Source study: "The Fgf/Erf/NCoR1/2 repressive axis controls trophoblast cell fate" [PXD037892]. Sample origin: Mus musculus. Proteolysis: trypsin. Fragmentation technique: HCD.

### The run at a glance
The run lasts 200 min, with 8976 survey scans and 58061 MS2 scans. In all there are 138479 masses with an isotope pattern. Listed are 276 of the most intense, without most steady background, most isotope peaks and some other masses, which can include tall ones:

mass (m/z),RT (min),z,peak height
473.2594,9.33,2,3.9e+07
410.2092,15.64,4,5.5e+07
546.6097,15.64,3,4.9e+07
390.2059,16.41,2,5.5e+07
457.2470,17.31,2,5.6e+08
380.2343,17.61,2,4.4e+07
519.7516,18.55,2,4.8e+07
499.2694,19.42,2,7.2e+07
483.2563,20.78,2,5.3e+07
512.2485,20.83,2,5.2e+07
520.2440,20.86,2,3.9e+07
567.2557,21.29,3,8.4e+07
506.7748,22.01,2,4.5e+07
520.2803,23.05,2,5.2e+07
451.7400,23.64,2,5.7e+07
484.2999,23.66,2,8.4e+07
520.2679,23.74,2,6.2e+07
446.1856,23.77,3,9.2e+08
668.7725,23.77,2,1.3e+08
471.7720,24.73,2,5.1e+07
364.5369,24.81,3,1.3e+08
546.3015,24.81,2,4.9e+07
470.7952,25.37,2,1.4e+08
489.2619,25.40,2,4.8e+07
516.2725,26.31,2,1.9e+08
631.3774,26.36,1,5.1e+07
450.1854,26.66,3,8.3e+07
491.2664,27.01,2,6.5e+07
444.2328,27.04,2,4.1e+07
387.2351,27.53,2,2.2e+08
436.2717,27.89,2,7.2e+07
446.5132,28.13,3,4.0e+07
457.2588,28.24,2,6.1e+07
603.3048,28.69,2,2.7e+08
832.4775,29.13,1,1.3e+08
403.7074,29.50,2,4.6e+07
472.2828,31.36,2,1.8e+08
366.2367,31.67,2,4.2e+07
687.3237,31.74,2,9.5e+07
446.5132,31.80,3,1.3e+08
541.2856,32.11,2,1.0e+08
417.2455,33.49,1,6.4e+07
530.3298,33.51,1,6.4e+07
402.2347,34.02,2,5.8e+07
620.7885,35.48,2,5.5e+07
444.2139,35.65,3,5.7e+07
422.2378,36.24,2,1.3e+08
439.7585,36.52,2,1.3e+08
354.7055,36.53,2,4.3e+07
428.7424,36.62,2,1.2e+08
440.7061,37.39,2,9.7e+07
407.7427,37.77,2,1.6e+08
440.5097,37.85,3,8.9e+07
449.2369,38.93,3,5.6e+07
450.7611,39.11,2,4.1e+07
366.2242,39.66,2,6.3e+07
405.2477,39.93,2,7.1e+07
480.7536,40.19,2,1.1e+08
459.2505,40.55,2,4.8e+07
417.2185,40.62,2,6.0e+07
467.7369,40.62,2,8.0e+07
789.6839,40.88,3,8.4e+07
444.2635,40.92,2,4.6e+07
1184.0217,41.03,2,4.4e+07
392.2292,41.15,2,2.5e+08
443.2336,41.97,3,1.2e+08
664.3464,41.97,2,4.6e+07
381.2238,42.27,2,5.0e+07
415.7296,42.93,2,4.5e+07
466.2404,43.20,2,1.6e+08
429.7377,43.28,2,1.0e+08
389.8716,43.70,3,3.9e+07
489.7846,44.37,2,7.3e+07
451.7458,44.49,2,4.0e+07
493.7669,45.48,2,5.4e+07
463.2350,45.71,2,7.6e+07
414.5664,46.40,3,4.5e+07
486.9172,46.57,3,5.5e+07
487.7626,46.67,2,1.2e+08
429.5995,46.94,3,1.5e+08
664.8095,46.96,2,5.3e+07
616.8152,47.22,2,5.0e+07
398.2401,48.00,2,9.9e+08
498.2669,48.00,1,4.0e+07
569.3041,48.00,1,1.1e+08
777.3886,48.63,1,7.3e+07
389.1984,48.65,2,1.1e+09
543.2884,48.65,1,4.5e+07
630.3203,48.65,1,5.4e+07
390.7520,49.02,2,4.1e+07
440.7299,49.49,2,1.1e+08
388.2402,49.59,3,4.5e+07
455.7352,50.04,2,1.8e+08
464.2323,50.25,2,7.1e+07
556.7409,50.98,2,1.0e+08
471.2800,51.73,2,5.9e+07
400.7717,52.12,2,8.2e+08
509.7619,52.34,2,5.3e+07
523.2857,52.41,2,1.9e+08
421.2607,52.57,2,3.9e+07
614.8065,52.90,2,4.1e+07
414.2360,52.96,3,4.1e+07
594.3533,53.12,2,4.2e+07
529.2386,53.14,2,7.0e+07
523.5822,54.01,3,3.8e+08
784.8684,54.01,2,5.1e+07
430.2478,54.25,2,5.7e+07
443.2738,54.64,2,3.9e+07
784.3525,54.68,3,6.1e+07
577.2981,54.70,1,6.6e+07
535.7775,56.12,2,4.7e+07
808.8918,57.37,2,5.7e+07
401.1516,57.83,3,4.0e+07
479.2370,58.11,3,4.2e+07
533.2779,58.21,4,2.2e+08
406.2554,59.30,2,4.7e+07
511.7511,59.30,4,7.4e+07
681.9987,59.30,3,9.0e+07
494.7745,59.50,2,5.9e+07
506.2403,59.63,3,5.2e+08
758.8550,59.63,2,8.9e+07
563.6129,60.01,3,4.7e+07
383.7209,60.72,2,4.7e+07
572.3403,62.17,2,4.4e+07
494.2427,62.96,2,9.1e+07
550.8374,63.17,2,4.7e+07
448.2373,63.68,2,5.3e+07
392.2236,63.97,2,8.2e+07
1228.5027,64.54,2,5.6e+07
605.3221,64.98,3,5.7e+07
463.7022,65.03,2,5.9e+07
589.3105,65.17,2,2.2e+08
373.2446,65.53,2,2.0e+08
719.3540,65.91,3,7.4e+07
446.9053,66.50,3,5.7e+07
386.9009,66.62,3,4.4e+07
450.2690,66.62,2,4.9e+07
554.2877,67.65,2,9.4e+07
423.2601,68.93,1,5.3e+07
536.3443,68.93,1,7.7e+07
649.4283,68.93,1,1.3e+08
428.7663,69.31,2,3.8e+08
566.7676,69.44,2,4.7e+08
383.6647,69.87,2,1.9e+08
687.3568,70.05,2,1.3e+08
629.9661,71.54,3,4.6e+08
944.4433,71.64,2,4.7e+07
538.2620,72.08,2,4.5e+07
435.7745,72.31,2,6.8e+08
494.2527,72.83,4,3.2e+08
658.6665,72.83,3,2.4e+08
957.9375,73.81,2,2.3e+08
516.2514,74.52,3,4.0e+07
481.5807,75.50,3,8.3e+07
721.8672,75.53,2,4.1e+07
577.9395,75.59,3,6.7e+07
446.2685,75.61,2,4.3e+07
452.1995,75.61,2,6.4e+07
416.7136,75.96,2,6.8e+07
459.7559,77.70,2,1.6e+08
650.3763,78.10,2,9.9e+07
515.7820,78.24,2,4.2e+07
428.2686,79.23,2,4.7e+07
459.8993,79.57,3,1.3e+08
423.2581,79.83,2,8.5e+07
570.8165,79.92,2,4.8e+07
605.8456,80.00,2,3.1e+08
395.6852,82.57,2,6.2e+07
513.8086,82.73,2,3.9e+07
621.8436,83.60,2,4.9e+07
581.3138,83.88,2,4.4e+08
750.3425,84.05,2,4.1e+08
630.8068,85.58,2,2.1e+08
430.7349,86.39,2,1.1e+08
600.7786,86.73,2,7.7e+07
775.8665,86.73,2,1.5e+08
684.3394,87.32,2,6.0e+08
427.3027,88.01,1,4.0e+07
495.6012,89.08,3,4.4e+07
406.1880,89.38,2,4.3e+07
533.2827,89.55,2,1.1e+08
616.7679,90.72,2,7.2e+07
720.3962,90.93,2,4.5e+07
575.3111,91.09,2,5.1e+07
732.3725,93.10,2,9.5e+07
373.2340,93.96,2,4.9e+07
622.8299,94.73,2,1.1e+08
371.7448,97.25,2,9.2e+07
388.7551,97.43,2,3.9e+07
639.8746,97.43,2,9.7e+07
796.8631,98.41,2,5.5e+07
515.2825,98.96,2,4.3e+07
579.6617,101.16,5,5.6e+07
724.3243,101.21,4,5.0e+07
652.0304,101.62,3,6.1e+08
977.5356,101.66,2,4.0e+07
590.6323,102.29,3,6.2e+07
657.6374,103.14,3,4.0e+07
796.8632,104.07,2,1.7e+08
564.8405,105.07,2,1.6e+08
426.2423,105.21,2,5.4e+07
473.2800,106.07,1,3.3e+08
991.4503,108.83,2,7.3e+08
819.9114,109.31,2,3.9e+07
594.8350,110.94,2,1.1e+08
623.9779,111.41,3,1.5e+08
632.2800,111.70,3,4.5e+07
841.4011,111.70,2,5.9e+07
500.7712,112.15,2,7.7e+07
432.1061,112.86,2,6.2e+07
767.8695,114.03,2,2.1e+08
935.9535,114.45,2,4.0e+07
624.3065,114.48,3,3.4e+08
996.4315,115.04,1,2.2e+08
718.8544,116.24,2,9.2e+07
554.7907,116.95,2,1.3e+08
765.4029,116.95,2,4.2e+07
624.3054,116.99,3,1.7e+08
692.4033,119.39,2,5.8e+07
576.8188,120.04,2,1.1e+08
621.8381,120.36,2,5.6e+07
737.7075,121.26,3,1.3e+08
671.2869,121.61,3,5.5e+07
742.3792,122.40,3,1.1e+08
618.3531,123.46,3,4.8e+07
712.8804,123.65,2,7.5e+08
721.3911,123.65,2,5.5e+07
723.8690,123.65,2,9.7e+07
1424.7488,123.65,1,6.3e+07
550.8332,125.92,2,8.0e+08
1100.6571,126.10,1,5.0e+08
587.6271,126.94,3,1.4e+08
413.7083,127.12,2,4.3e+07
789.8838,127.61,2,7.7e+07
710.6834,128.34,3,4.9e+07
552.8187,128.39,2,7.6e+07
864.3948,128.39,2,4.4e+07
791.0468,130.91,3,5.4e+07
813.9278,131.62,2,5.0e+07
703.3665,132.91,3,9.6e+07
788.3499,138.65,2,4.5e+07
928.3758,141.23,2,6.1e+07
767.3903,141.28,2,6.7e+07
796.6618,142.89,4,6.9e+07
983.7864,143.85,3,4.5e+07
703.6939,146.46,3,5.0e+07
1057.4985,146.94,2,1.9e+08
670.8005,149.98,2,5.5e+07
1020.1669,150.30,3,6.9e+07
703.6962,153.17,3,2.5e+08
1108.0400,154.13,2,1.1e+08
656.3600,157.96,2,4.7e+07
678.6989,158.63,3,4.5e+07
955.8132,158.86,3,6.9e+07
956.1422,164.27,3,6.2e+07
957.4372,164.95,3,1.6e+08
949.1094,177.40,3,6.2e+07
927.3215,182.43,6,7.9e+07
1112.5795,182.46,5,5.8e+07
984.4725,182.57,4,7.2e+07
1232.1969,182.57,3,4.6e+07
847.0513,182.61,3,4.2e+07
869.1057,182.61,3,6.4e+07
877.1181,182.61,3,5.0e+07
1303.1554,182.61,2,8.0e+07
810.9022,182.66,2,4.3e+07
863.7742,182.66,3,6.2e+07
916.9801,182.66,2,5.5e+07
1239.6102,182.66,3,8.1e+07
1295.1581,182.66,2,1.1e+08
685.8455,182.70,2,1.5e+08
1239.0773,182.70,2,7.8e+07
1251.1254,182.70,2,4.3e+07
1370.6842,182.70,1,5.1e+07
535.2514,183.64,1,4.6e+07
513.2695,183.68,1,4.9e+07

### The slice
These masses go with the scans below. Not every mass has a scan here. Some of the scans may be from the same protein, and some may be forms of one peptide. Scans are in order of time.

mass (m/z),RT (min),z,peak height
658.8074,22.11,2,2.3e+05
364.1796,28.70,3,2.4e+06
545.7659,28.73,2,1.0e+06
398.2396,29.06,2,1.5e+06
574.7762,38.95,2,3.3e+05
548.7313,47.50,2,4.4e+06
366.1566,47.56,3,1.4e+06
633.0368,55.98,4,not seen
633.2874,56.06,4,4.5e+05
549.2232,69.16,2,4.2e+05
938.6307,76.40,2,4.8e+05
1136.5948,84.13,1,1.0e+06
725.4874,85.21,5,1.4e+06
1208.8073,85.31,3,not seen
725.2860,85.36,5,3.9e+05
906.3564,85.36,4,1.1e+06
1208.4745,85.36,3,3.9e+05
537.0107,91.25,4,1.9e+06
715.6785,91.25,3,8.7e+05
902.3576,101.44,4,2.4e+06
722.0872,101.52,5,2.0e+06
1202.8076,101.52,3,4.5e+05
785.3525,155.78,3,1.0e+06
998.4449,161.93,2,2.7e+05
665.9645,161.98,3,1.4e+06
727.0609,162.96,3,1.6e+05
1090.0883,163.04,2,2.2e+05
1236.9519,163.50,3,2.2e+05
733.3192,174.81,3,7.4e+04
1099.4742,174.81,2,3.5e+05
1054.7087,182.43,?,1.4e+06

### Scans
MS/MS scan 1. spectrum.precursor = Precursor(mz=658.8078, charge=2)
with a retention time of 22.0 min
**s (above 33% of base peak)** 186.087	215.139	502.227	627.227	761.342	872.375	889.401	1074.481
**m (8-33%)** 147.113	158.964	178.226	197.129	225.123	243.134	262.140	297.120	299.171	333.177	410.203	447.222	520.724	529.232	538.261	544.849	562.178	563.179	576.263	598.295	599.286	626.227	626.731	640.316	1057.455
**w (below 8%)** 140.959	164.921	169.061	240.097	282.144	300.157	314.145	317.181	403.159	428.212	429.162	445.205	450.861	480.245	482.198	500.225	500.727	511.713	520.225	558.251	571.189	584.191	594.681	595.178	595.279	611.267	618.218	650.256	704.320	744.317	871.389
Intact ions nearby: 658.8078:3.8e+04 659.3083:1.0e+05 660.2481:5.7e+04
Peptide matches: {"EIGQQGQENADK": 0.99}
Protein: Sickle tail protein (Skt, A2AQ25)
Assigned peaks: y7 = 761.342, a2 = 215.139, y10 = 1074.481, internal GQ = 186.087, y8 = 889.401, y8-NH3 = 872.375, y5 = 576.263, internal IGQ = 299.171, y4 = 447.222, b2-H2O = 225.123, y2 = 262.140, y10-NH3++ = 529.232, y3 = 333.177, b4-H2O = 410.203, b2 = 243.134, y10-NH3 = 1057.455, b5-H2O = 538.261, y1 = 147.113, y5-H2O = 558.251, y7-NH3 = 744.317, b6-H2O = 595.279, internal GQQ = 314.145, y8++ = 445.205, b4 = 428.212, y9-H2O++ isotope = 500.727, y6 = 704.320, b3-H2O = 282.144, y9-H2O++ = 500.225, b3 = 300.157, y8-H2O = 871.389

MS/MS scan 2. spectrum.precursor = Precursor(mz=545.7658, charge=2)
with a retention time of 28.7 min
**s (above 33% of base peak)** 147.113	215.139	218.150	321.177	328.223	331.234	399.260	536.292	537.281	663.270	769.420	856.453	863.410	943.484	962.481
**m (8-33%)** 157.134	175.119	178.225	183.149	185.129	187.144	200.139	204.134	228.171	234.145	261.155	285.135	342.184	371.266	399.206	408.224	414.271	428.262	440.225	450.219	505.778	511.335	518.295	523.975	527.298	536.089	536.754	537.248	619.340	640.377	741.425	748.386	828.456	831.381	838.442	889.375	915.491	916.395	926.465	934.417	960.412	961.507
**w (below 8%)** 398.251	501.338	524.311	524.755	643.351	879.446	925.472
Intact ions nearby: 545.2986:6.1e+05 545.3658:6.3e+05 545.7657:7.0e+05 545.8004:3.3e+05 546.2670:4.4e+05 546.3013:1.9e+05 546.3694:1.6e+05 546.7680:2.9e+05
Peptide matches: {"IASRPGQC[Methylthio]GR": 0.50, "something unlisted": 0.50}
Protein: Small ribosomal subunit protein eS8 (Rps8, P62242), if the peptide is right
Assigned peaks: y6 = 663.270, y8-NH3 = 889.375, y9-NH3 = 960.412, b4 = 428.262, precursor-NH3++ = 537.248, b2 = 185.129, y1 = 175.119, a2 = 157.134

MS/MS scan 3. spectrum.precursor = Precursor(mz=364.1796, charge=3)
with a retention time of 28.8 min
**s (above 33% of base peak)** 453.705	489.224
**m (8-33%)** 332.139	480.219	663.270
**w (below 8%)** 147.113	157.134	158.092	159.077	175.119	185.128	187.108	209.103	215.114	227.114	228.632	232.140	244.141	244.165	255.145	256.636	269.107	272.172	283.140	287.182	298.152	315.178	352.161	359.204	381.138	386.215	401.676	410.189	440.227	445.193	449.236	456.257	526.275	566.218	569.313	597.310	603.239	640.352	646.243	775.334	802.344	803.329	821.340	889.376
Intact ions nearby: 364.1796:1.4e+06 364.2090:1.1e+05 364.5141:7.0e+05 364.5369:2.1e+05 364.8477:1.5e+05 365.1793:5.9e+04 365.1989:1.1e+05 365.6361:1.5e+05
Peptide matches: {"IASRPGQC[Methylthio]GR": 0.99}
Protein: Small ribosomal subunit protein eS8 (Rps8, P62242)
Assigned peaks: y9++ = 489.224, y8++ = 453.705, y6 = 663.270, y6++ = 332.139, y9-H2O++ = 480.219, internal ASR = 315.178, a2 = 157.134, y1 = 175.119, y7-NH3++ = 401.676, y5 = 566.218, internal SR = 244.141, y1-NH3 = 158.092, y6-NH3 = 646.243, internal AS = 159.077, b2 = 185.128, a3 = 244.165, y3 = 381.138, y7-NH3 = 802.344, internal PGQ = 283.140, y7++ = 410.189, y8-NH3++ = 445.193, y8-NH3 = 889.376, y2-NH3 = 215.114, y2 = 232.140

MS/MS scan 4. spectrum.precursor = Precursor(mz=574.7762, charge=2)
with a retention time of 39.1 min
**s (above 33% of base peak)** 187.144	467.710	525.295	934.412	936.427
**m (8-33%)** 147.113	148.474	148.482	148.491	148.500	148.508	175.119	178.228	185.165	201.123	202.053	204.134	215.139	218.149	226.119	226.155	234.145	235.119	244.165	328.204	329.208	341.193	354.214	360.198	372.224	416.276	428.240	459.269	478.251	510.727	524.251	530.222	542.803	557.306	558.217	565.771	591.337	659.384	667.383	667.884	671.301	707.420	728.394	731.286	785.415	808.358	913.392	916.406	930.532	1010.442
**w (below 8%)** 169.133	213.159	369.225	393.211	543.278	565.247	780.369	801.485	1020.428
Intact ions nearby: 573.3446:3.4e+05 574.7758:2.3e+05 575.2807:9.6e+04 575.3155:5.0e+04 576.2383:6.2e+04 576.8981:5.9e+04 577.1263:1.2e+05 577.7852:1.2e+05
Peptide matches: {"TLC[Methylthio]GHLHHGK": 0.99}
Protein: 116 kDa U5 small nuclear ribonucleoprotein component (Eftud2, O08810)
Assigned peaks: a2 = 187.144, y8 = 934.412, y8++ = 467.710, b2 = 215.139, y3 = 341.193, y1 = 147.113, precursor-H2O++ = 565.771, y7 = 785.415, y2 = 204.134, y9++ = 524.251, y4 = 478.251, b7 = 808.358, y5 = 591.337, b6 = 671.301, y6 = 728.394, b5 = 558.217, a5 = 530.222, y7++ = 393.211, a7 = 780.369

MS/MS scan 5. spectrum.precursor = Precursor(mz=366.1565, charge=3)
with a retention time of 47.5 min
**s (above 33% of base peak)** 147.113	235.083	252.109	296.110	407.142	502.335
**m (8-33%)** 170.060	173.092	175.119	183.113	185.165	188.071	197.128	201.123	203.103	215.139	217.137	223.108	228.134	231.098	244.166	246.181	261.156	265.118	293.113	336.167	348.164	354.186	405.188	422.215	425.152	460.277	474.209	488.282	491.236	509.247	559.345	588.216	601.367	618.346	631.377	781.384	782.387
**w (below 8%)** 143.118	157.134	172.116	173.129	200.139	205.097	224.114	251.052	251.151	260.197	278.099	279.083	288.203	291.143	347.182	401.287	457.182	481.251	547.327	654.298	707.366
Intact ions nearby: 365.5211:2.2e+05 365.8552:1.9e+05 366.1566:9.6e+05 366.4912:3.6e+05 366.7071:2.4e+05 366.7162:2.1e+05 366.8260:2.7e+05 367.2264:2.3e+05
Peptide matches: {"NHLGSYEC[Methylthio]K": 0.99}
Protein: Splicing factor 3A subunit 2 (Sf3a2, Q62203)
Assigned peaks: y3-H2O = 407.142, b2 = 252.109, y2 = 296.110, y1 = 147.113, b2-NH3 = 235.083, b4 = 422.215, b5-H2O = 491.236, y3 = 425.152, b5 = 509.247, y4 = 588.216, b4-NH3 = 405.188, b3-NH3 = 348.164, internal YE-CO = 265.118, internal YE = 293.113, b3-H2O = 347.182, internal HL = 251.151, b6-H2O = 654.298, a2 = 224.114, y2-H2O = 278.099, y2-NH3 = 279.083, a5 = 481.251

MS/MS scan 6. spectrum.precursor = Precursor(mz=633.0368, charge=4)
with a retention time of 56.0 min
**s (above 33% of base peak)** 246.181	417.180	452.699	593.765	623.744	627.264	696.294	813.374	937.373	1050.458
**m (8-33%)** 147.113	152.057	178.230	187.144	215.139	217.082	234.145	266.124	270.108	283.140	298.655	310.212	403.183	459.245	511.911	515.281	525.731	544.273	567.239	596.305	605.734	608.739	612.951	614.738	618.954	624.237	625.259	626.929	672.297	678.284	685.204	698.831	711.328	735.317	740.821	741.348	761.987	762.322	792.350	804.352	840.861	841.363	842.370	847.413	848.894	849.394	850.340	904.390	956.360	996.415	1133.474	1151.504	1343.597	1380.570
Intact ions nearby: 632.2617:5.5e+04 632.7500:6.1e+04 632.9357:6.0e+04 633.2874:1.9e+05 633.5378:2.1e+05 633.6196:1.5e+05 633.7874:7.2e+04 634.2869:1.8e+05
Peptide matches: {"HQEETAHAPGQPLHC[Methylthio]STGSPGDVK": 0.99}
Protein: Sickle tail protein (Skt, A2AQ25)
Assigned peaks: b7++ = 417.180, y16++ = 813.374, b8++ = 452.699, b6 = 696.294, y2 = 246.181, b11++ = 593.765, y10 = 996.415, y1 = 147.113, y9 = 847.413, b22+++ isotope = 762.322, internal PGD = 270.108, b8 = 904.390, y13 = 1343.597, b13++ = 698.831, b14+++ = 511.911, y17++ isotope = 849.394, y11 = 1133.474, b6-H2O = 678.284, y11++ = 567.239, internal PGQ = 283.140, y5 = 515.281, y17++ = 848.894, b5 = 625.259, b2 = 266.124, b22+++ = 761.987
Further peaks fit a co-eluting peptide: SEEAHAEDSVMDHHFR/3 at m/z 632.94, with b2 = 217.082, y3 = 459.245, y4 = 596.305, y5 = 711.328, y6 = 842.370, b9 = 956.360

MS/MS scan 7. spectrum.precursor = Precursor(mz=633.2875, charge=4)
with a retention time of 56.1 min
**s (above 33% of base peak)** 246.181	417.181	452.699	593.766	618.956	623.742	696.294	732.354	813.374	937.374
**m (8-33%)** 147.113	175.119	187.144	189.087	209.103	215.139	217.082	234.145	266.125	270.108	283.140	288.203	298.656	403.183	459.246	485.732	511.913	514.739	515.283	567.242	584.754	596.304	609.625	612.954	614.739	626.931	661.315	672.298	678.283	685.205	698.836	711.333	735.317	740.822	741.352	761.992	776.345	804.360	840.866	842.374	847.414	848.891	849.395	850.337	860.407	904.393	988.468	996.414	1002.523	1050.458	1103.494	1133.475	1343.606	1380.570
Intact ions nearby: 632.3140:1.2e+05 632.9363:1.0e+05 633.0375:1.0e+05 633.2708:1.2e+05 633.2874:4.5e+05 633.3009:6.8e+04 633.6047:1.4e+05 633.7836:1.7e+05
Peptide matches: {"HQEETAHAPGQPLHC[Methylthio]STGSPGDVK picked at isotope +1": 0.90}
Protein: Sickle tail protein (Skt, A2AQ25)
Assigned peaks: b7++ = 417.181, y16++ = 813.374, b6 = 696.294, b8++ = 452.699, y2 = 246.181, b11++ = 593.766, y10 = 996.414, y1 = 147.113, internal PGD = 270.108, y5 = 515.283, b8 = 904.393, y17++ isotope = 849.395, y9 = 847.414, y13 = 1343.606, y11 = 1133.475, b13++ = 698.836, b6-H2O = 678.283, y11++ = 567.242, internal PGQ = 283.140, y17++ = 848.891, internal AH = 209.103, b2 = 266.125, b22+++ = 761.992, internal ST = 189.087, b14+++ = 511.913

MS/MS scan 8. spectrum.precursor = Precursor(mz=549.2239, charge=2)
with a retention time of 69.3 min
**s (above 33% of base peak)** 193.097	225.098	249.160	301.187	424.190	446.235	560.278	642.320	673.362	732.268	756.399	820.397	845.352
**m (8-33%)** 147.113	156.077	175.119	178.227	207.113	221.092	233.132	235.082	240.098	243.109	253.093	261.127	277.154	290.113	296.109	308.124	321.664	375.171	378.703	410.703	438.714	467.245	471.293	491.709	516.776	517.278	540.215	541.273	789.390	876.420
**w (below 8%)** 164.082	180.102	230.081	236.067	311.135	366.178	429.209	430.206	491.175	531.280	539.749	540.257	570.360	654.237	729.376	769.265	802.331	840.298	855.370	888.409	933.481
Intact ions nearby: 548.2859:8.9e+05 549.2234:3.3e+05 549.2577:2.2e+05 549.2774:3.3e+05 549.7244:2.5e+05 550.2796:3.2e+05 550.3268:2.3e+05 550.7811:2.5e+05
Against scan 5, the neutral mass is about 0.99 Da heavier. The peaks in common include scan 5's y1 and y2. Shifted by that mass: that scan's b2 to 253.093.
Peptide matches: {"N[Deamidated]HLGSYEC[Methylthio]K": 0.99}
Protein: Splicing factor 3A subunit 2 (Sf3a2, Q62203)
Assigned peaks: a2 = 225.098, y6 = 732.268, y7 = 845.352, y2 = 296.109, precursor-H2O++ = 540.215, b2 = 253.093, y1 = 147.113, b2-H2O = 235.082, y8++ = 491.709, b3 = 366.178, b7 = 802.331, b2-NH3 = 236.067

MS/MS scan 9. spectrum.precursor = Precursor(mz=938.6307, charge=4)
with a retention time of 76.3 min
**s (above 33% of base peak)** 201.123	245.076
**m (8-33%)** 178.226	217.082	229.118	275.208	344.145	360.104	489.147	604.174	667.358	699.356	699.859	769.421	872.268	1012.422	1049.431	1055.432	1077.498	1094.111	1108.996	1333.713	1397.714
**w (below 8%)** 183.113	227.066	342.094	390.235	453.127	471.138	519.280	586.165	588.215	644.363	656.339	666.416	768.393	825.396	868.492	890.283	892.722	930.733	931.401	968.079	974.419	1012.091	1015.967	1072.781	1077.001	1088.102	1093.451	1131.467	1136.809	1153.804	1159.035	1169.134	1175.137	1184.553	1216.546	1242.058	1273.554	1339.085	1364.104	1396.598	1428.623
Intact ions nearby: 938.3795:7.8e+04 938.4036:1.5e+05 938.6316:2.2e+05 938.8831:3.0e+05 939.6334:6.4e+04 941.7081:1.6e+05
Peptide matches: {"DLDEDEDEDEDDVGEHEDDHPGM[Oxidation]EVVLHEDKK picked at isotope +1": 0.60, "DLDEDEDEDEDDVGEHEDDHP[Oxidation]GMEVVLHEDKK picked at isotope +1": 0.35}
Protein: 116 kDa U5 small nuclear ribonucleoprotein component (Eftud2, O08810)
Assigned peaks, assuming the first: a2 = 201.123, internal DE = 245.076, b2 = 229.118, internal DED = 360.104, b3 = 344.145, internal DE-CO = 217.082, y12++ isotope = 699.859, y2 = 275.208, y12++ = 699.356, y26+++ isotope = 1012.422, y19++ = 1108.996, y19-CH4SO++ isotope = 1077.498, y12-CH4SO++ = 667.358, y12 = 1397.714, y6 = 769.421, internal DEDE = 489.147, y12-CH4SO = 1333.713, y5 = 656.339, internal DE-H2O = 227.066, y19-CH4SO++ = 1077.001, y28+++ = 1093.451, internal DED-H2O = 342.094, y22++ = 1273.554, y24+++ = 930.733, b5 = 588.215, y4 = 519.280, y17++ = 1015.967, y7 = 868.492, y14++ = 825.396, y26+++ = 1012.091, y3 = 390.235

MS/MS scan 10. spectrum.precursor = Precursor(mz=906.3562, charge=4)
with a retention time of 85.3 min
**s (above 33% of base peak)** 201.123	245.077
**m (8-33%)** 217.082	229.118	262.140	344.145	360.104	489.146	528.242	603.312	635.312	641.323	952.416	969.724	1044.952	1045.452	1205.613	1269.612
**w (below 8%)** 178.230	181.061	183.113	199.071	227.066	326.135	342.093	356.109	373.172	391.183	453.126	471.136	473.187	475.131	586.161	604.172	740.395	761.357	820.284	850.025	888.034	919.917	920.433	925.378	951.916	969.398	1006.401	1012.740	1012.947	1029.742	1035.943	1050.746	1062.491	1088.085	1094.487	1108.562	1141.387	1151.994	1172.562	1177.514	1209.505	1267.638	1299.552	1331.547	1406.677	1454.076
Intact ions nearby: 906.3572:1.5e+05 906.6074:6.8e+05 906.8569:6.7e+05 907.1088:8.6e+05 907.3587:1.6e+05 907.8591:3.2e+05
Peptide matches: {"DLDEDEDEDEDDVGEHEDDHPGM[Oxidation]EVVLHEDK": 0.99}
Protein: 116 kDa U5 small nuclear ribonucleoprotein component (Eftud2, O08810)
Assigned peaks: a2 = 201.123, internal DE = 245.077, internal DED = 360.104, b2 = 229.118, y18++ isotope = 1045.452, b3 = 344.145, internal DE-CO = 217.082, y11++ = 635.312, y4 = 528.242, y18++ = 1044.952, y11 = 1269.612, y5 = 641.323, y11-CH4SO = 1205.613, y2 = 262.140, y25+++ isotope = 969.724, y11-CH4SO++ = 603.312, y16++ isotope = 952.416, internal DEDE = 489.146, y18-CH4SO++ = 1012.947, y3 = 391.183, y16++ = 951.916, internal DE-H2O = 227.066, internal DED-H2O = 342.093, y3-H2O = 373.172, y19++ = 1094.487, y6 = 740.395, y27+++ = 1050.746, y23++ = 1331.547, y16-CH4SO++ = 919.917, internal DEDD = 475.131, y21++ = 1209.505, y20++ = 1151.994, y23+++ = 888.034, b4 = 473.187, y12 = 1406.677, y21-CH4SO++ = 1177.514, y18-H2O++ = 1035.943, y13++ = 761.357, y10 = 1172.562, b3-H2O = 326.135, y25+++ = 969.398, y10-CH4SO = 1108.562, y19-CH4SO++ = 1062.491, y23-CH4SO++ = 1299.552

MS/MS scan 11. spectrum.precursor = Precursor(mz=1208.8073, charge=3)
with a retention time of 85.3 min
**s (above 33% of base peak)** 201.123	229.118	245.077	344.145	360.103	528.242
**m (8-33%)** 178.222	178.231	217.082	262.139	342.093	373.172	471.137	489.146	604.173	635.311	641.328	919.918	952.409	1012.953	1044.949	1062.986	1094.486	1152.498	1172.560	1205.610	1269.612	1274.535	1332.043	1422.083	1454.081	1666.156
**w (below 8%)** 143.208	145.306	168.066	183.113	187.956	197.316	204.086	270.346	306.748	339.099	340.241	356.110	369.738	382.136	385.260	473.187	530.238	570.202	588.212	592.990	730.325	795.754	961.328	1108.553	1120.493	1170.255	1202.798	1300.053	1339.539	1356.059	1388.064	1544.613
Peptide matches: {"DLDEDEDEDEDDVGEHEDDHPGM[Oxidation]EVVLHEDK picked at isotope +2": 0.85, "DLDEDEDEDEDDVGEHEDDHP[Oxidation]GMEVVLHEDK picked at isotope +2": 0.05}
Protein: 116 kDa U5 small nuclear ribonucleoprotein component (Eftud2, O08810)
Assigned peaks, assuming the first: a2 = 201.123, internal DED = 360.103, internal DE = 245.077, b3 = 344.145, b2 = 229.118, y4 = 528.242, y11-CH4SO = 1205.610, y11 = 1269.612, y18++ = 1044.949, y5 = 641.328, y18-CH4SO++ = 1012.953, internal DEDE = 489.146, internal DE-CO = 217.082, internal DED-H2O = 342.093, y19++ = 1094.486, y2 = 262.139, y3-H2O = 373.172, y10 = 1172.560, y11++ = 635.311, internal HED = 382.136, b8 = 961.328, b4 = 473.187, b5 = 588.212, b5-H2O = 570.202

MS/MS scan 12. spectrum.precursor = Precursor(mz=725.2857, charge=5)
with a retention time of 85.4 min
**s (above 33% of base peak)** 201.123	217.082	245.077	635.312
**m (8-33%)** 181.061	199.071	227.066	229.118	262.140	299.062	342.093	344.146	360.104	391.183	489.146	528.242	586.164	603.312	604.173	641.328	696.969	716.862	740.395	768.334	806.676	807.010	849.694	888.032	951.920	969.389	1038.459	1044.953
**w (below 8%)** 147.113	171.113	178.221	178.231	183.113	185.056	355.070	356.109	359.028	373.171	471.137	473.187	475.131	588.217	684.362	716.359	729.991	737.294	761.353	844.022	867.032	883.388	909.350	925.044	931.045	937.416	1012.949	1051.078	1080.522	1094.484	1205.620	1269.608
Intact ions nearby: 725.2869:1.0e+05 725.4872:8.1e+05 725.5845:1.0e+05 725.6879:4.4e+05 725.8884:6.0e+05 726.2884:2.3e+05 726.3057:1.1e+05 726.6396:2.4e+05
Same neutral mass as scan 10, in a different charge state and at about the same time. The peaks in common include scan 10's y11, y11++, y13++, y16++, y18++, y19++, y23+++ and y25+++.
Peptide matches: {"DLDEDEDEDEDDVGEHEDDHPGM[Oxidation]EVVLHEDK": 0.99}
Protein: 116 kDa U5 small nuclear ribonucleoprotein component (Eftud2, O08810)
Assigned peaks: a2 = 201.123, internal DE = 245.077, internal DE-CO = 217.082, y11++ = 635.312, internal DED = 360.104, b2 = 229.118, y21+++ isotope = 807.010, y18++ = 1044.953, y23+++ = 888.032, b3 = 344.146, y2 = 262.140, internal DE-H2O = 227.066, y4 = 528.242, y20+++ = 768.334, y18+++ = 696.969, y25+++ = 969.389, y21+++ = 806.676, internal DED-H2O = 342.093, y6 = 740.395, y5 = 641.328, y16++ = 951.920, internal DEDE = 489.146, y11-CH4SO++ = 603.312, y22+++ = 849.694, y3 = 391.183, y18-CH4SO++ = 1012.949, y11 = 1269.608, y19+++ = 729.991, y24+++ = 931.045, y3-H2O = 373.171, internal DEDD = 475.131, y13++ = 761.353, y11-CH4SO = 1205.620, y1 = 147.113, b5 = 588.217, y19++ = 1094.484, y15++ = 883.388, b4 = 473.187

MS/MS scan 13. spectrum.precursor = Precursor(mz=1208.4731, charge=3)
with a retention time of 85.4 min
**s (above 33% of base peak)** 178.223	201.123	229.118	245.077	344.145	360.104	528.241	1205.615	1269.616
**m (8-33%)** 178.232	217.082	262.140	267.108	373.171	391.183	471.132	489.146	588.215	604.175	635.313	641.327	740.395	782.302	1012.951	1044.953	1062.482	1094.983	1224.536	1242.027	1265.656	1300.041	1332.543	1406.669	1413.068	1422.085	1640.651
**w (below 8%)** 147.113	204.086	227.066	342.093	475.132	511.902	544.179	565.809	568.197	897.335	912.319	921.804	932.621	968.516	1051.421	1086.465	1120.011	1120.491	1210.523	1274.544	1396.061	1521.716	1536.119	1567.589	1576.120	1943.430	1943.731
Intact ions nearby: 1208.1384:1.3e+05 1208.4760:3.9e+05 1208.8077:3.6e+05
Peptide matches: {"DLDEDEDEDEDDVGEHEDDHPGM[Oxidation]EVVLHEDK picked at isotope +1": 0.55, "DLDEDEDEDEDDVGEHEDDHP[Oxidation]GMEVVLHEDK picked at isotope +1": 0.45}
Protein: 116 kDa U5 small nuclear ribonucleoprotein component (Eftud2, O08810)
Assigned peaks, assuming the first: a2 = 201.123, internal DED = 360.104, b3 = 344.145, y11 = 1269.616, y11-CH4SO = 1205.615, b2 = 229.118, y4 = 528.241, internal DE = 245.077, y18++ = 1044.953, y5 = 641.327, b5 = 588.215, y3-H2O = 373.171, y6 = 740.395, y2 = 262.140, y11++ = 635.313, internal DEDE = 489.146, y18-CH4SO++ = 1012.951, y12 = 1406.669, internal DE-CO = 217.082, internal EH = 267.108, y3 = 391.183, internal DED-H2O = 342.093, internal DE-H2O = 227.066, y24++ = 1396.061, internal DEDD = 475.132, y1 = 147.113

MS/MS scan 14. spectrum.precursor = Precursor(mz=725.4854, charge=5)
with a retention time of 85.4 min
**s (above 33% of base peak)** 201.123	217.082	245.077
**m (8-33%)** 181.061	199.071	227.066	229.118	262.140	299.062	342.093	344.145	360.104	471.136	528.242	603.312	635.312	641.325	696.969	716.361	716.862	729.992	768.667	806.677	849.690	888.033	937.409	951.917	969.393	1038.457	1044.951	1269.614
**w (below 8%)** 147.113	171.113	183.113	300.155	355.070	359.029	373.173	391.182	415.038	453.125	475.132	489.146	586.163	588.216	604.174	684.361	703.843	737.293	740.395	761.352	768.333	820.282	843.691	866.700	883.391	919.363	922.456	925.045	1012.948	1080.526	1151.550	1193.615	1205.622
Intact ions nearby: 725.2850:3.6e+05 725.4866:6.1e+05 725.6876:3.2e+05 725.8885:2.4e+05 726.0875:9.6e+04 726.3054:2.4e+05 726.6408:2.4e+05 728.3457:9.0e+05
Peptide matches: {"DLDEDEDEDEDDVGEHEDDHPGM[Oxidation]EVVLHEDK picked at isotope +1": 0.60, "DLDEDEDEDEDDVGEHEDDHP[Oxidation]GMEVVLHEDK picked at isotope +1": 0.40}
Protein: 116 kDa U5 small nuclear ribonucleoprotein component (Eftud2, O08810)
Assigned peaks, assuming the first: a2 = 201.123, internal DE = 245.077, internal DE-CO = 217.082, internal DED = 360.104, y11++ = 635.312, b2 = 229.118, b3 = 344.145, y18++ = 1044.951, y21+++ = 806.677, y23+++ = 888.033, y18+++ = 696.969, internal DE-H2O = 227.066, y25+++ = 969.393, y19+++ = 729.992, y4 = 528.242, y11-CH4SO++ = 603.312, internal DED-H2O = 342.093, y2 = 262.140, y20+++ isotope = 768.667, y5 = 641.325, y16++ = 951.917, y11 = 1269.614, y22+++ = 849.690, internal DEDE = 489.146, y18-CH4SO++ = 1012.948, y6 = 740.395, y3 = 391.182, internal DEDD = 475.132, y13++ = 761.352, y3-H2O = 373.173, y20+++ = 768.333, y11-CH4SO = 1205.622, y15++ = 883.391, b5 = 588.216, y1 = 147.113, y12++ = 703.843

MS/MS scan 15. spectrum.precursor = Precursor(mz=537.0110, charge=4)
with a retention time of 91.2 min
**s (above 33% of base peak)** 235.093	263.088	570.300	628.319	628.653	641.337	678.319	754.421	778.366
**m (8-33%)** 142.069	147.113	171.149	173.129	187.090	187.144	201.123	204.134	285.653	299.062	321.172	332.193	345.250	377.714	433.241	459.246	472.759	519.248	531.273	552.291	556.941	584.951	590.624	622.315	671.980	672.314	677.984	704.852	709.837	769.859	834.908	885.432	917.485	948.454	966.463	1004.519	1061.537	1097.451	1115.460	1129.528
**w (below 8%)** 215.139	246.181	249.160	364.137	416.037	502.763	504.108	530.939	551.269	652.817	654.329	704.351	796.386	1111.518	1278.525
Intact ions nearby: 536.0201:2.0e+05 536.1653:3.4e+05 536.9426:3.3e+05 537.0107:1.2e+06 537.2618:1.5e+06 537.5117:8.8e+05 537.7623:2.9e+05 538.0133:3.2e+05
Peptide matches: {"LC[Methylthio]LTLHNNEGSYLAHTQGK": 0.99}
Protein: Splicing factor 3A subunit 2 (Sf3a2, Q62203)
Assigned peaks: a2 = 235.093, y6 = 641.337, y17+++ isotope = 628.653, y17+++ = 628.319, b2 = 263.088, y18+++ isotope = 678.319, y5 = 570.300, y14++ = 778.366, y7 = 754.421, y18+++ = 677.984, y14+++ = 519.248, y16+++ = 590.624, y4 = 433.241, y10++ = 531.273, y13++ = 709.837, y16++ = 885.432, y8 = 917.485, y5++ = 285.653, y15+++ = 556.941, y10 = 1061.537, y6++ = 321.172, y7++ = 377.714, y1 = 147.113, y2 = 204.134, y14-NH3++ = 769.859, y5-H2O = 552.291, y8++ = 459.246, y15++ = 834.908, internal LT-CO = 187.144, y3 = 332.193, y9 = 1004.519, internal C[Methylthio]LT = 364.137, internal LT = 215.139, y9++ = 502.763, y12++ = 652.817

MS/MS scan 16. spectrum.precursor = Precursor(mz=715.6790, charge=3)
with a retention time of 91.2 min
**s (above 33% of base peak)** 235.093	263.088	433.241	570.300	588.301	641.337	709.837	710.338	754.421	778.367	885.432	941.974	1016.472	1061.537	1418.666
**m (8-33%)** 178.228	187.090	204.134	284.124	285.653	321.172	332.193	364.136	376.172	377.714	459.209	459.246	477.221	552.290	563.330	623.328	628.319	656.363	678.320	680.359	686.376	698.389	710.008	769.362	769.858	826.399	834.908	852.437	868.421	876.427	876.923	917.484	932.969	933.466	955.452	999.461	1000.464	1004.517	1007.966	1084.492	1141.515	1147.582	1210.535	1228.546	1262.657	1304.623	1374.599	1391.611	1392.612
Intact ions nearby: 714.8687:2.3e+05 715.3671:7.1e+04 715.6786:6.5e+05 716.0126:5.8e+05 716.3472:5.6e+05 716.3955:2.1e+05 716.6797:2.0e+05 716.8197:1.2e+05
Same neutral mass as scan 15, in a different charge state and at about the same time. The peaks in common include that scan's y8++, y9, y10, y13++, y14++, y15++, y16++ and y17+++.
Peptide matches: {"LC[Methylthio]LTLHNNEGSYLAHTQGK": 0.99}
Protein: Splicing factor 3A subunit 2 (Sf3a2, Q62203)
Assigned peaks: y6 = 641.337, a2 = 235.093, y14++ = 778.367, b2 = 263.088, y5 = 570.300, y7 = 754.421, y4 = 433.241, y13++ isotope = 710.338, y17++ = 941.974, y13++ = 709.837, y16++ = 885.432, y10 = 1061.537, y13 = 1418.666, y18++ = 1016.472, b11-H2O = 1210.535, y8 = 917.484, b11 = 1228.546, y15++ = 834.908, y18-NH3++ = 1007.966, y17-NH3++ = 933.466, y3 = 332.193, y14-NH3++ = 769.858, b4-H2O = 459.209, y9 = 1004.517, y2 = 204.134, b12 isotope = 1392.612, b12 = 1391.611, y16-NH3++ = 876.923, y5-H2O = 552.290, precursor-NH3+++ = 710.008, y7++ = 377.714, y8++ = 459.246, b4 = 477.221, y14-H2O++ = 769.362, y12 = 1304.623, y5++ = 285.653, b10 = 1141.515, y6++ = 321.172, b9 = 1084.492, y6-H2O = 623.328, b3 = 376.172, y17-H2O++ = 932.969, y15-NH3++ = 826.399, y16-H2O++ = 876.427, y17+++ = 628.319, b8 = 955.452, internal C[Methylthio]LT = 364.136

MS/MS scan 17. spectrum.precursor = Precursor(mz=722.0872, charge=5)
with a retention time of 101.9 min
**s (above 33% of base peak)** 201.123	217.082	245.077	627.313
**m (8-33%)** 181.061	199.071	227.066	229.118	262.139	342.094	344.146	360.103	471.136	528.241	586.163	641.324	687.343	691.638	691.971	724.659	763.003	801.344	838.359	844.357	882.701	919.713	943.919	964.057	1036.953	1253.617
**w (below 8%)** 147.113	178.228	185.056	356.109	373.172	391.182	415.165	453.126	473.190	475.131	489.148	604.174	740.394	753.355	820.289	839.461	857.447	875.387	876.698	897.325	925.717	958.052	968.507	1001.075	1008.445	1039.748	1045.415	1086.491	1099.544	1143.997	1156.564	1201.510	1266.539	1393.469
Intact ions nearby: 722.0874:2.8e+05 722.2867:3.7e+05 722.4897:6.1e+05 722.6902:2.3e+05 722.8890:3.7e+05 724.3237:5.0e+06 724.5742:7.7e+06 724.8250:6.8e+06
Compared with scan 12, the neutral mass is about 15.99 Da lighter. The peaks in common include scan 12's b3, b4, y1, y2, y3, y4, y5 and y6. Shifted by that mass, divided by the ion's charge: that scan's y11 to 1253.617, y11++ to 627.313, y13++ to 753.355, y15++ to 875.387, y16++ to 943.919.
Peptide matches: {"DLDEDEDEDEDDVGEHEDDHPGMEVVLHEDK": 0.99}
Protein: 116 kDa U5 small nuclear ribonucleoprotein component (Eftud2, O08810)
Assigned peaks: a2 = 201.123, internal DE = 245.077, internal DE-CO = 217.082, y11++ = 627.313, b2 = 229.118, internal DED = 360.103, y18++ = 1036.953, y23+++ = 882.701, y11 = 1253.617, b3 = 344.146, y18+++ isotope = 691.971, y21+++ = 801.344, y25+++ = 964.057, y4 = 528.241, internal DE-H2O = 227.066, y5 = 641.324, y18+++ = 691.638, y22+++ = 844.357, y16++ = 943.919, y19+++ = 724.659, internal DED-H2O = 342.094, y2 = 262.139, y20+++ = 763.003, y24+++ = 925.717, y19++ = 1086.491, y10 = 1156.564, y6 = 740.394, internal DEDE = 489.148, y8 = 968.507, y20++ = 1143.997, y7 = 839.461, internal DEDD = 475.131, y3-H2O = 373.172, y21++ = 1201.510, y3 = 391.182, y15++ = 875.387, y27+++ = 1045.415, y9 = 1099.544, y13++ = 753.355, y17++ = 1008.445, internal PGME = 415.165, y1 = 147.113, b4 = 473.190

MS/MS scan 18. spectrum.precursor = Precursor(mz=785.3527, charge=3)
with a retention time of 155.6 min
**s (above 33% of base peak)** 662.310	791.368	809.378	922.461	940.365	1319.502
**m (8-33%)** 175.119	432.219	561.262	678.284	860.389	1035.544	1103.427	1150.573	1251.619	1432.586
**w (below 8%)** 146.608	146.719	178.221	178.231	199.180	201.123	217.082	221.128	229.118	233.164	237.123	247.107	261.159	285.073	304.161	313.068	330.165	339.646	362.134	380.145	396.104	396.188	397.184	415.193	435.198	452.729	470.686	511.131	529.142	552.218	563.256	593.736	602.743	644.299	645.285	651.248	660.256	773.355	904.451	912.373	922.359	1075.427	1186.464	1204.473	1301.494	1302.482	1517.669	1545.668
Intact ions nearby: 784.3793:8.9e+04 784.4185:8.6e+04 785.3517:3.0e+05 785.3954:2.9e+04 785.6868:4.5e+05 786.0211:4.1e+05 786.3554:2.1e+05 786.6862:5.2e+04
Peptide matches: {"RYDQDLC[Methylthio]YTDILFTEQER": 0.99}
Protein: 116 kDa U5 small nuclear ribonucleoprotein component (Eftud2, O08810)
Assigned peaks: y6 = 809.378, b10 = 1319.502, y7 = 922.461, b7 = 940.365, y5 = 662.310, b6 = 791.368, b5 = 678.284, b11 = 1432.586, y4 = 561.262, y9 = 1150.573, b8 = 1103.427, y8 = 1035.544, y3 = 432.219, y1 = 175.119, y10 = 1251.619, b6++ = 396.188, b10-H2O++ = 651.248, b9-H2O++ = 593.736, b9++ = 602.743, b3 = 435.198, b9 = 1204.473, internal YTD = 380.145, internal DL-CO = 201.123, y7-H2O = 904.451, b12 = 1545.668, internal YTD-H2O = 362.134, a8 = 1075.427, internal TD = 217.082, b8++ = 552.218, b7-H2O = 922.359, b10++ = 660.256, internal C[Methylthio]Y-CO = 285.073, a7 = 912.373, b4 = 563.256, internal C[Methylthio]YTD = 529.142, internal C[Methylthio]Y = 313.068, y2 = 304.161, b10-NH3 = 1302.482, internal LF-CO = 233.164, y7-H2O++ = 452.729, y5-H2O = 644.299, internal TDI = 330.165, b7++ = 470.686, internal DL = 229.118, b5++ = 339.646, y3-NH3 = 415.193, a12 = 1517.669, b6-H2O = 773.355, internal LF = 261.159, b10-H2O = 1301.494, y5-NH3 = 645.285, b9-H2O = 1186.464

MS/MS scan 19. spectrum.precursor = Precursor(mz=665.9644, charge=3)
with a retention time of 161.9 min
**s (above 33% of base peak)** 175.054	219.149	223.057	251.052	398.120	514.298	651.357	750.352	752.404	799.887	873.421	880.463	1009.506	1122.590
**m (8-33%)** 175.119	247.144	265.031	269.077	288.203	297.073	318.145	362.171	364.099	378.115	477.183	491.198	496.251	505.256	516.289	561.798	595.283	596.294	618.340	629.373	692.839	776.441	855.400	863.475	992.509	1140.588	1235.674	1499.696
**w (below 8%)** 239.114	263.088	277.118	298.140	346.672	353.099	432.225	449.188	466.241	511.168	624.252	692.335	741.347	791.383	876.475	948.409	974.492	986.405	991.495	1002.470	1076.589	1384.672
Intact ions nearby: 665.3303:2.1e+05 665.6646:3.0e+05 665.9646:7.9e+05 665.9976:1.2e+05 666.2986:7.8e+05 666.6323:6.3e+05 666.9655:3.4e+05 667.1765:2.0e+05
Peptide matches: {"TC[Methylthio]FVDC[Methylthio]LIEQTHPEIR": 0.99}
Protein: 116 kDa U5 small nuclear ribonucleoprotein component (Eftud2, O08810)
Assigned peaks: y8 = 1009.506, y4 = 514.298, a2 = 223.057, b2 = 251.052, y12++ = 750.352, y9 = 1122.590, y7 = 880.463, y13++ = 799.887, b3 = 398.120, y6 = 752.404, y5 = 651.357, y14++ = 873.421, internal FV-CO = 219.149, internal DC[Methylthio]L = 378.115, y9++ = 561.798, y11++ = 692.839, y2 = 288.203, y1 = 175.119, y8++ = 505.256, y10++ = 618.340, internal DC[Methylthio] = 265.031, internal FVD = 362.171, internal VDC[Methylthio] = 364.099, internal DC[Methylthio]LI = 491.198, y12 = 1499.696, internal FV = 247.144, y8-H2O++ = 496.251, internal VDC[Methylthio]L = 477.183, y10 = 1235.674, internal C[Methylthio]F-CO = 269.077, internal C[Methylthio]F = 297.073, internal TH = 239.114, y8-H2O = 991.495, y12-H2O++ = 741.347, internal C[Methylthio]L = 263.088, y11 = 1384.672, internal C[Methylthio]FVD = 511.168, y7-NH3++ = 432.225

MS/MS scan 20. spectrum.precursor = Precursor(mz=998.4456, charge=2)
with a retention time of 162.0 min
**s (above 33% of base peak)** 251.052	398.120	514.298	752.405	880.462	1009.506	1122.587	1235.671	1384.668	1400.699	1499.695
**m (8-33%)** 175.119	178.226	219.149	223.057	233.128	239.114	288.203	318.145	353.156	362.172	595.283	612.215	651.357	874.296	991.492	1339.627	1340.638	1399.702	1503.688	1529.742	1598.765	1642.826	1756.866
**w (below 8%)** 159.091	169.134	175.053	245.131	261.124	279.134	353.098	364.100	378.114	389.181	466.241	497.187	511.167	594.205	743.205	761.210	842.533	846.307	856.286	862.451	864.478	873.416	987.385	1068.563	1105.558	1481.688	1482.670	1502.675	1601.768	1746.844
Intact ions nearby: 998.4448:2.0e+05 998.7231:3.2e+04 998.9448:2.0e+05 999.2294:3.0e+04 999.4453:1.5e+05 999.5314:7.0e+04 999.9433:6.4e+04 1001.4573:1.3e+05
The same neutral mass as scan 19, in a different charge state and at about the same time. Recurring here: scan 19's y6, y7, y8, y9, y10, y11, y12 and y14++.
Peptide matches: {"TC[Methylthio]FVDC[Methylthio]LIEQTHPEIR": 0.99}
Protein: 116 kDa U5 small nuclear ribonucleoprotein component (Eftud2, O08810)
Assigned peaks: y8 = 1009.506, y12 = 1499.695, y4 = 514.298, y9 = 1122.587, b3 = 398.120, y11 = 1384.668, b2 = 251.052, y7 = 880.462, y10 = 1235.671, y6 = 752.405, y5 = 651.357, y2 = 288.203, y13 = 1598.765, y1 = 175.119, internal FVD = 362.172, a2 = 223.057, b7 = 874.296, b5 = 612.215, y8-H2O = 991.492, internal C[Methylthio]FVD = 511.167, b8 = 987.385, y14++ = 873.416, b7-H2O = 856.286, b4 = 497.187, internal DC[Methylthio]L = 378.114, y7-H2O = 862.451, b6 = 761.210, y12-NH3 = 1482.670, b5-H2O = 594.205, y9-NH3 = 1105.558, internal VDC[Methylthio] = 364.100, y12-H2O = 1481.688, b6-H2O = 743.205, a7 = 846.307
Further peaks fit a co-eluting peptide: THNLEPYFESFINNLR/2 at m/z 997.49, with b2 = 239.114, b3 = 353.156, b4 = 466.241, b5 = 595.283, y11 = 1399.702

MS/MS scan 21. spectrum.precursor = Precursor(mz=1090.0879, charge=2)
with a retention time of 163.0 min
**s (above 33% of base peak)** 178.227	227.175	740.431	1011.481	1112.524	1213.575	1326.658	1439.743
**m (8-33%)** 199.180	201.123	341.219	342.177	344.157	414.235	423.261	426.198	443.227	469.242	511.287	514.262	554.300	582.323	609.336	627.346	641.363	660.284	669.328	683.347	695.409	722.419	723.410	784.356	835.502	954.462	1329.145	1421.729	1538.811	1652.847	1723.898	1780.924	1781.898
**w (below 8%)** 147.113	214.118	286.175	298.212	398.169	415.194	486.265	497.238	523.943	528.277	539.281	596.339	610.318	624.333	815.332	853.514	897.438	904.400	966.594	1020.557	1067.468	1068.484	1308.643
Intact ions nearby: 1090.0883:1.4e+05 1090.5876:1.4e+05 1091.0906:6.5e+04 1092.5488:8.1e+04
Peptide matches: {"ILATGANVILTTGGIDDMYLK": 0.99}
Protein: T-complex protein 1 subunit alpha (Tcp1, P11983)
Assigned peaks: y13 = 1439.743, y11 = 1213.575, y12 = 1326.658, y10 = 1112.524, y9 = 1011.481, b8 = 740.431, b2 = 227.175, a2 = 199.180, y4 = 554.300, y5 = 669.328, y14 = 1538.811, y15 = 1652.847, y6 = 784.356, b8-H2O = 722.419, y8 = 954.462, y3 = 423.261, y17 = 1780.924, b8-NH3 = 723.410, internal TGAN = 344.157, internal GANV = 342.177, b9-H2O = 835.502, y16 = 1723.898, y13-H2O = 1421.729, b7 = 641.363, y7 = 897.438, y12-H2O = 1308.643, b3 = 298.212, b7-NH3 = 624.333, y1 = 147.113, b9 = 853.514, internal LAT = 286.175, internal NV = 214.118, b10 = 966.594

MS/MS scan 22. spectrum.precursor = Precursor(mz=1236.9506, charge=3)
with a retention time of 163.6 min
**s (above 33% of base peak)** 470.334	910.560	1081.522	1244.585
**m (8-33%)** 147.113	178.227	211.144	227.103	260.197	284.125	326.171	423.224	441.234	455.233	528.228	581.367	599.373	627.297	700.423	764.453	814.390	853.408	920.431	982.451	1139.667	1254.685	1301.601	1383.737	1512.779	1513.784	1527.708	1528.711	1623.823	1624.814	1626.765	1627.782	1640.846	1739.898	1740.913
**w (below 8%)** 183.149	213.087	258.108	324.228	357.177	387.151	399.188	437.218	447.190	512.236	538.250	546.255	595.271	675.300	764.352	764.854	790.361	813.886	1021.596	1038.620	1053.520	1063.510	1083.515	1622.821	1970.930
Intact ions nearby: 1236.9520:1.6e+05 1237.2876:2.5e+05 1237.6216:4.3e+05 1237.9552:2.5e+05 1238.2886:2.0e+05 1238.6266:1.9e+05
Peptide matches: {"KYYPTAEEVYGPEVETIVQEEDTQPLTEPIIK": 0.99}
Protein: 116 kDa U5 small nuclear ribonucleoprotein component (Eftud2, O08810)
Assigned peaks: y8 = 910.560, y4 = 470.334, b9 = 1081.522, b10 = 1244.585, b11 = 1301.601, y13 isotope = 1513.784, y2 = 260.197, y13 = 1512.779, y11 = 1254.685, y12 = 1383.737, b8 = 982.451, y14 = 1640.846, b13 isotope = 1528.711, internal PL = 211.144, y6 = 700.423, y10 = 1139.667, b3 = 455.233, internal PTAEE = 528.228, b13 = 1527.708, y14-NH3 isotope = 1624.814, internal PE = 227.103, y5 = 599.373, internal GPE = 284.125, y5-H2O = 581.367, y14-NH3 = 1623.823, internal PEV = 326.171, internal PTAEEV = 627.297, b7 = 853.408, b14 = 1626.765, y15 = 1739.898, internal PLTE = 441.234, y1 = 147.113, b14++ isotope = 814.390, b3-H2O = 437.218, y9-NH3 = 1021.596, internal PL-CO = 183.149, b9-H2O = 1063.510, internal PTAE = 399.188, b14++ = 813.886, b13++ isotope = 764.854, internal QE = 258.108, internal VQE = 357.177, a9 = 1053.520, internal PII = 324.228, internal QEE = 387.151, b13++ = 764.352, y9 = 1038.620, y14-H2O = 1622.821, internal YGPE = 447.190

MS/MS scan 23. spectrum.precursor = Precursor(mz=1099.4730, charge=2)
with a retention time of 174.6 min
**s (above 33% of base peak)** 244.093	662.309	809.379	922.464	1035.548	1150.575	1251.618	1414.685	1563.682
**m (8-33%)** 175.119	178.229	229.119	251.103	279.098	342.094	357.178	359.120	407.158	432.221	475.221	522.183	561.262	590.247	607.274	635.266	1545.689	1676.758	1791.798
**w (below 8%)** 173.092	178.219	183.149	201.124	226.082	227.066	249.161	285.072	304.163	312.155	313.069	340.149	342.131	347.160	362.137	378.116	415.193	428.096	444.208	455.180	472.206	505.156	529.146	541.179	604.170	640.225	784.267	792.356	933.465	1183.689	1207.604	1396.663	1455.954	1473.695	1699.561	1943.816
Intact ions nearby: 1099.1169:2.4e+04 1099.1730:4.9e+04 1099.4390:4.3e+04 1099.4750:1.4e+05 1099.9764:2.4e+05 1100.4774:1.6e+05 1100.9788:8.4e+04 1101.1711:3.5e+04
Against scan 18, this peptide measures about 156.10 Da lighter. Recurring here: scan 18's y3, y4, y5, y6, y7, y8, y9 and y10. Shifted by that mass: that scan's b3 to 279.098 (b2 here), b4 to 407.158 (b3 here), b5 to 522.183 (b4 here), b6 to 635.266 (b5 here), b7 to 784.267 (b6 here).
Peptide matches: {"YDQDLC[Methylthio]YTDILFTEQER": 0.99}
Protein: 116 kDa U5 small nuclear ribonucleoprotein component (Eftud2, O08810)
Assigned peaks: y12 = 1563.682, y11 = 1414.685, y10 = 1251.618, y6 = 809.379, y8 = 1035.548, y7 = 922.464, y9 = 1150.575, internal DQ = 244.093, y5 = 662.309, internal DQD = 359.120, b4 = 522.183, y13 = 1676.758, y1 = 175.119, y3 = 432.221, y14 = 1791.798, y4 = 561.262, a2 = 251.103, b2 = 279.098, b3 = 407.158, b5 = 635.266, internal QDL = 357.178, a5 = 607.274, internal DL = 229.119, internal DQDL = 472.206, internal DL-CO = 201.124, internal DLC[Methylthio] = 378.116, internal DLC[Methylthio]Y = 541.179, y11-H2O = 1396.663, y6-NH3 = 792.356, b4-NH3 = 505.156, internal C[Methylthio]Y = 313.069, internal C[Methylthio]YTD = 529.146, b6 = 784.267, internal C[Methylthio]Y-CO = 285.072, y2 = 304.163, y3-NH3 = 415.193

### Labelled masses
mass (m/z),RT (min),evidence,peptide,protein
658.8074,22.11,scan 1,EIGQQGQENADK,Skt
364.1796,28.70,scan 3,IASRPGQC[Methylthio]GR,Rps8
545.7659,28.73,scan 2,IASRPGQC[Methylthio]GR (uncertain),"Rps8, if the peptide is right"
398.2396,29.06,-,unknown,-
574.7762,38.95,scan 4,TLC[Methylthio]GHLHHGK,Eftud2
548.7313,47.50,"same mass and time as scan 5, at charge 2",NHLGSYEC[Methylthio]K,Sf3a2
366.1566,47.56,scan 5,NHLGSYEC[Methylthio]K,Sf3a2
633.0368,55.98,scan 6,HQEETAHAPGQPLHC[Methylthio]STGSPGDVK,Skt
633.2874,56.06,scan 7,HQEETAHAPGQPLHC[Methylthio]STGSPGDVK picked at isotope +1,Skt
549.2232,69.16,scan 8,N[Deamidated]HLGSYEC[Methylthio]K,Sf3a2
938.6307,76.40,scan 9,DLDEDEDEDEDDVGEHEDDHPGM[Oxidation]EVVLHEDKK picked at isotope +1 (site uncertain),Eftud2
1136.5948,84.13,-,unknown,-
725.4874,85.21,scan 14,DLDEDEDEDEDDVGEHEDDHPGM[Oxidation]EVVLHEDK picked at isotope +1 (site uncertain),Eftud2
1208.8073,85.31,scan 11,DLDEDEDEDEDDVGEHEDDHPGM[Oxidation]EVVLHEDK picked at isotope +2 (site uncertain),Eftud2
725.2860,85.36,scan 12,DLDEDEDEDEDDVGEHEDDHPGM[Oxidation]EVVLHEDK,Eftud2
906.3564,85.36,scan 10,DLDEDEDEDEDDVGEHEDDHPGM[Oxidation]EVVLHEDK,Eftud2
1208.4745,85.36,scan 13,DLDEDEDEDEDDVGEHEDDHPGM[Oxidation]EVVLHEDK picked at isotope +1 (site uncertain),Eftud2
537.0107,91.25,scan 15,LC[Methylthio]LTLHNNEGSYLAHTQGK,Sf3a2
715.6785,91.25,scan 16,LC[Methylthio]LTLHNNEGSYLAHTQGK,Sf3a2
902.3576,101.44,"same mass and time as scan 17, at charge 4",DLDEDEDEDEDDVGEHEDDHPGMEVVLHEDK,Eftud2
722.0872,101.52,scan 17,DLDEDEDEDEDDVGEHEDDHPGMEVVLHEDK,Eftud2
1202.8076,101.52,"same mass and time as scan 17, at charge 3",DLDEDEDEDEDDVGEHEDDHPGMEVVLHEDK,Eftud2
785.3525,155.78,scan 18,RYDQDLC[Methylthio]YTDILFTEQER,Eftud2
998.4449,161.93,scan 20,TC[Methylthio]FVDC[Methylthio]LIEQTHPEIR,Eftud2
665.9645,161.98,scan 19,TC[Methylthio]FVDC[Methylthio]LIEQTHPEIR,Eftud2
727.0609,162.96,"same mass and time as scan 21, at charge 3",ILATGANVILTTGGIDDMYLK,Tcp1
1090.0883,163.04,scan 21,ILATGANVILTTGGIDDMYLK,Tcp1
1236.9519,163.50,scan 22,KYYPTAEEVYGPEVETIVQEEDTQPLTEPIIK,Eftud2
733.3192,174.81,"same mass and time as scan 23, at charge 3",YDQDLC[Methylthio]YTDILFTEQER,Eftud2
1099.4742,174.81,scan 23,YDQDLC[Methylthio]YTDILFTEQER,Eftud2
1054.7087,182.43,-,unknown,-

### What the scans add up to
- Scans 1, 6 and 7: 2 peptides of Sickle tail protein (Skt, A2AQ25). These scans cover residues 851-874 and 1310-1321 of its 1946 residues.
- Scans 4, 9, 10, 11, 12, 13, 14, 17, 18, 19, 20, 22 and 23: 7 peptides of 116 kDa U5 small nuclear ribonucleoprotein component (Eftud2, O08810). These scans cover residues 32-94, 132-157 and 159-176 of its 971 residues.
- Scans 5, 8, 15 and 16: 2 peptides of Splicing factor 3A subunit 2 (Sf3a2, Q62203). These scans cover residues 49-76 of its 475 residues.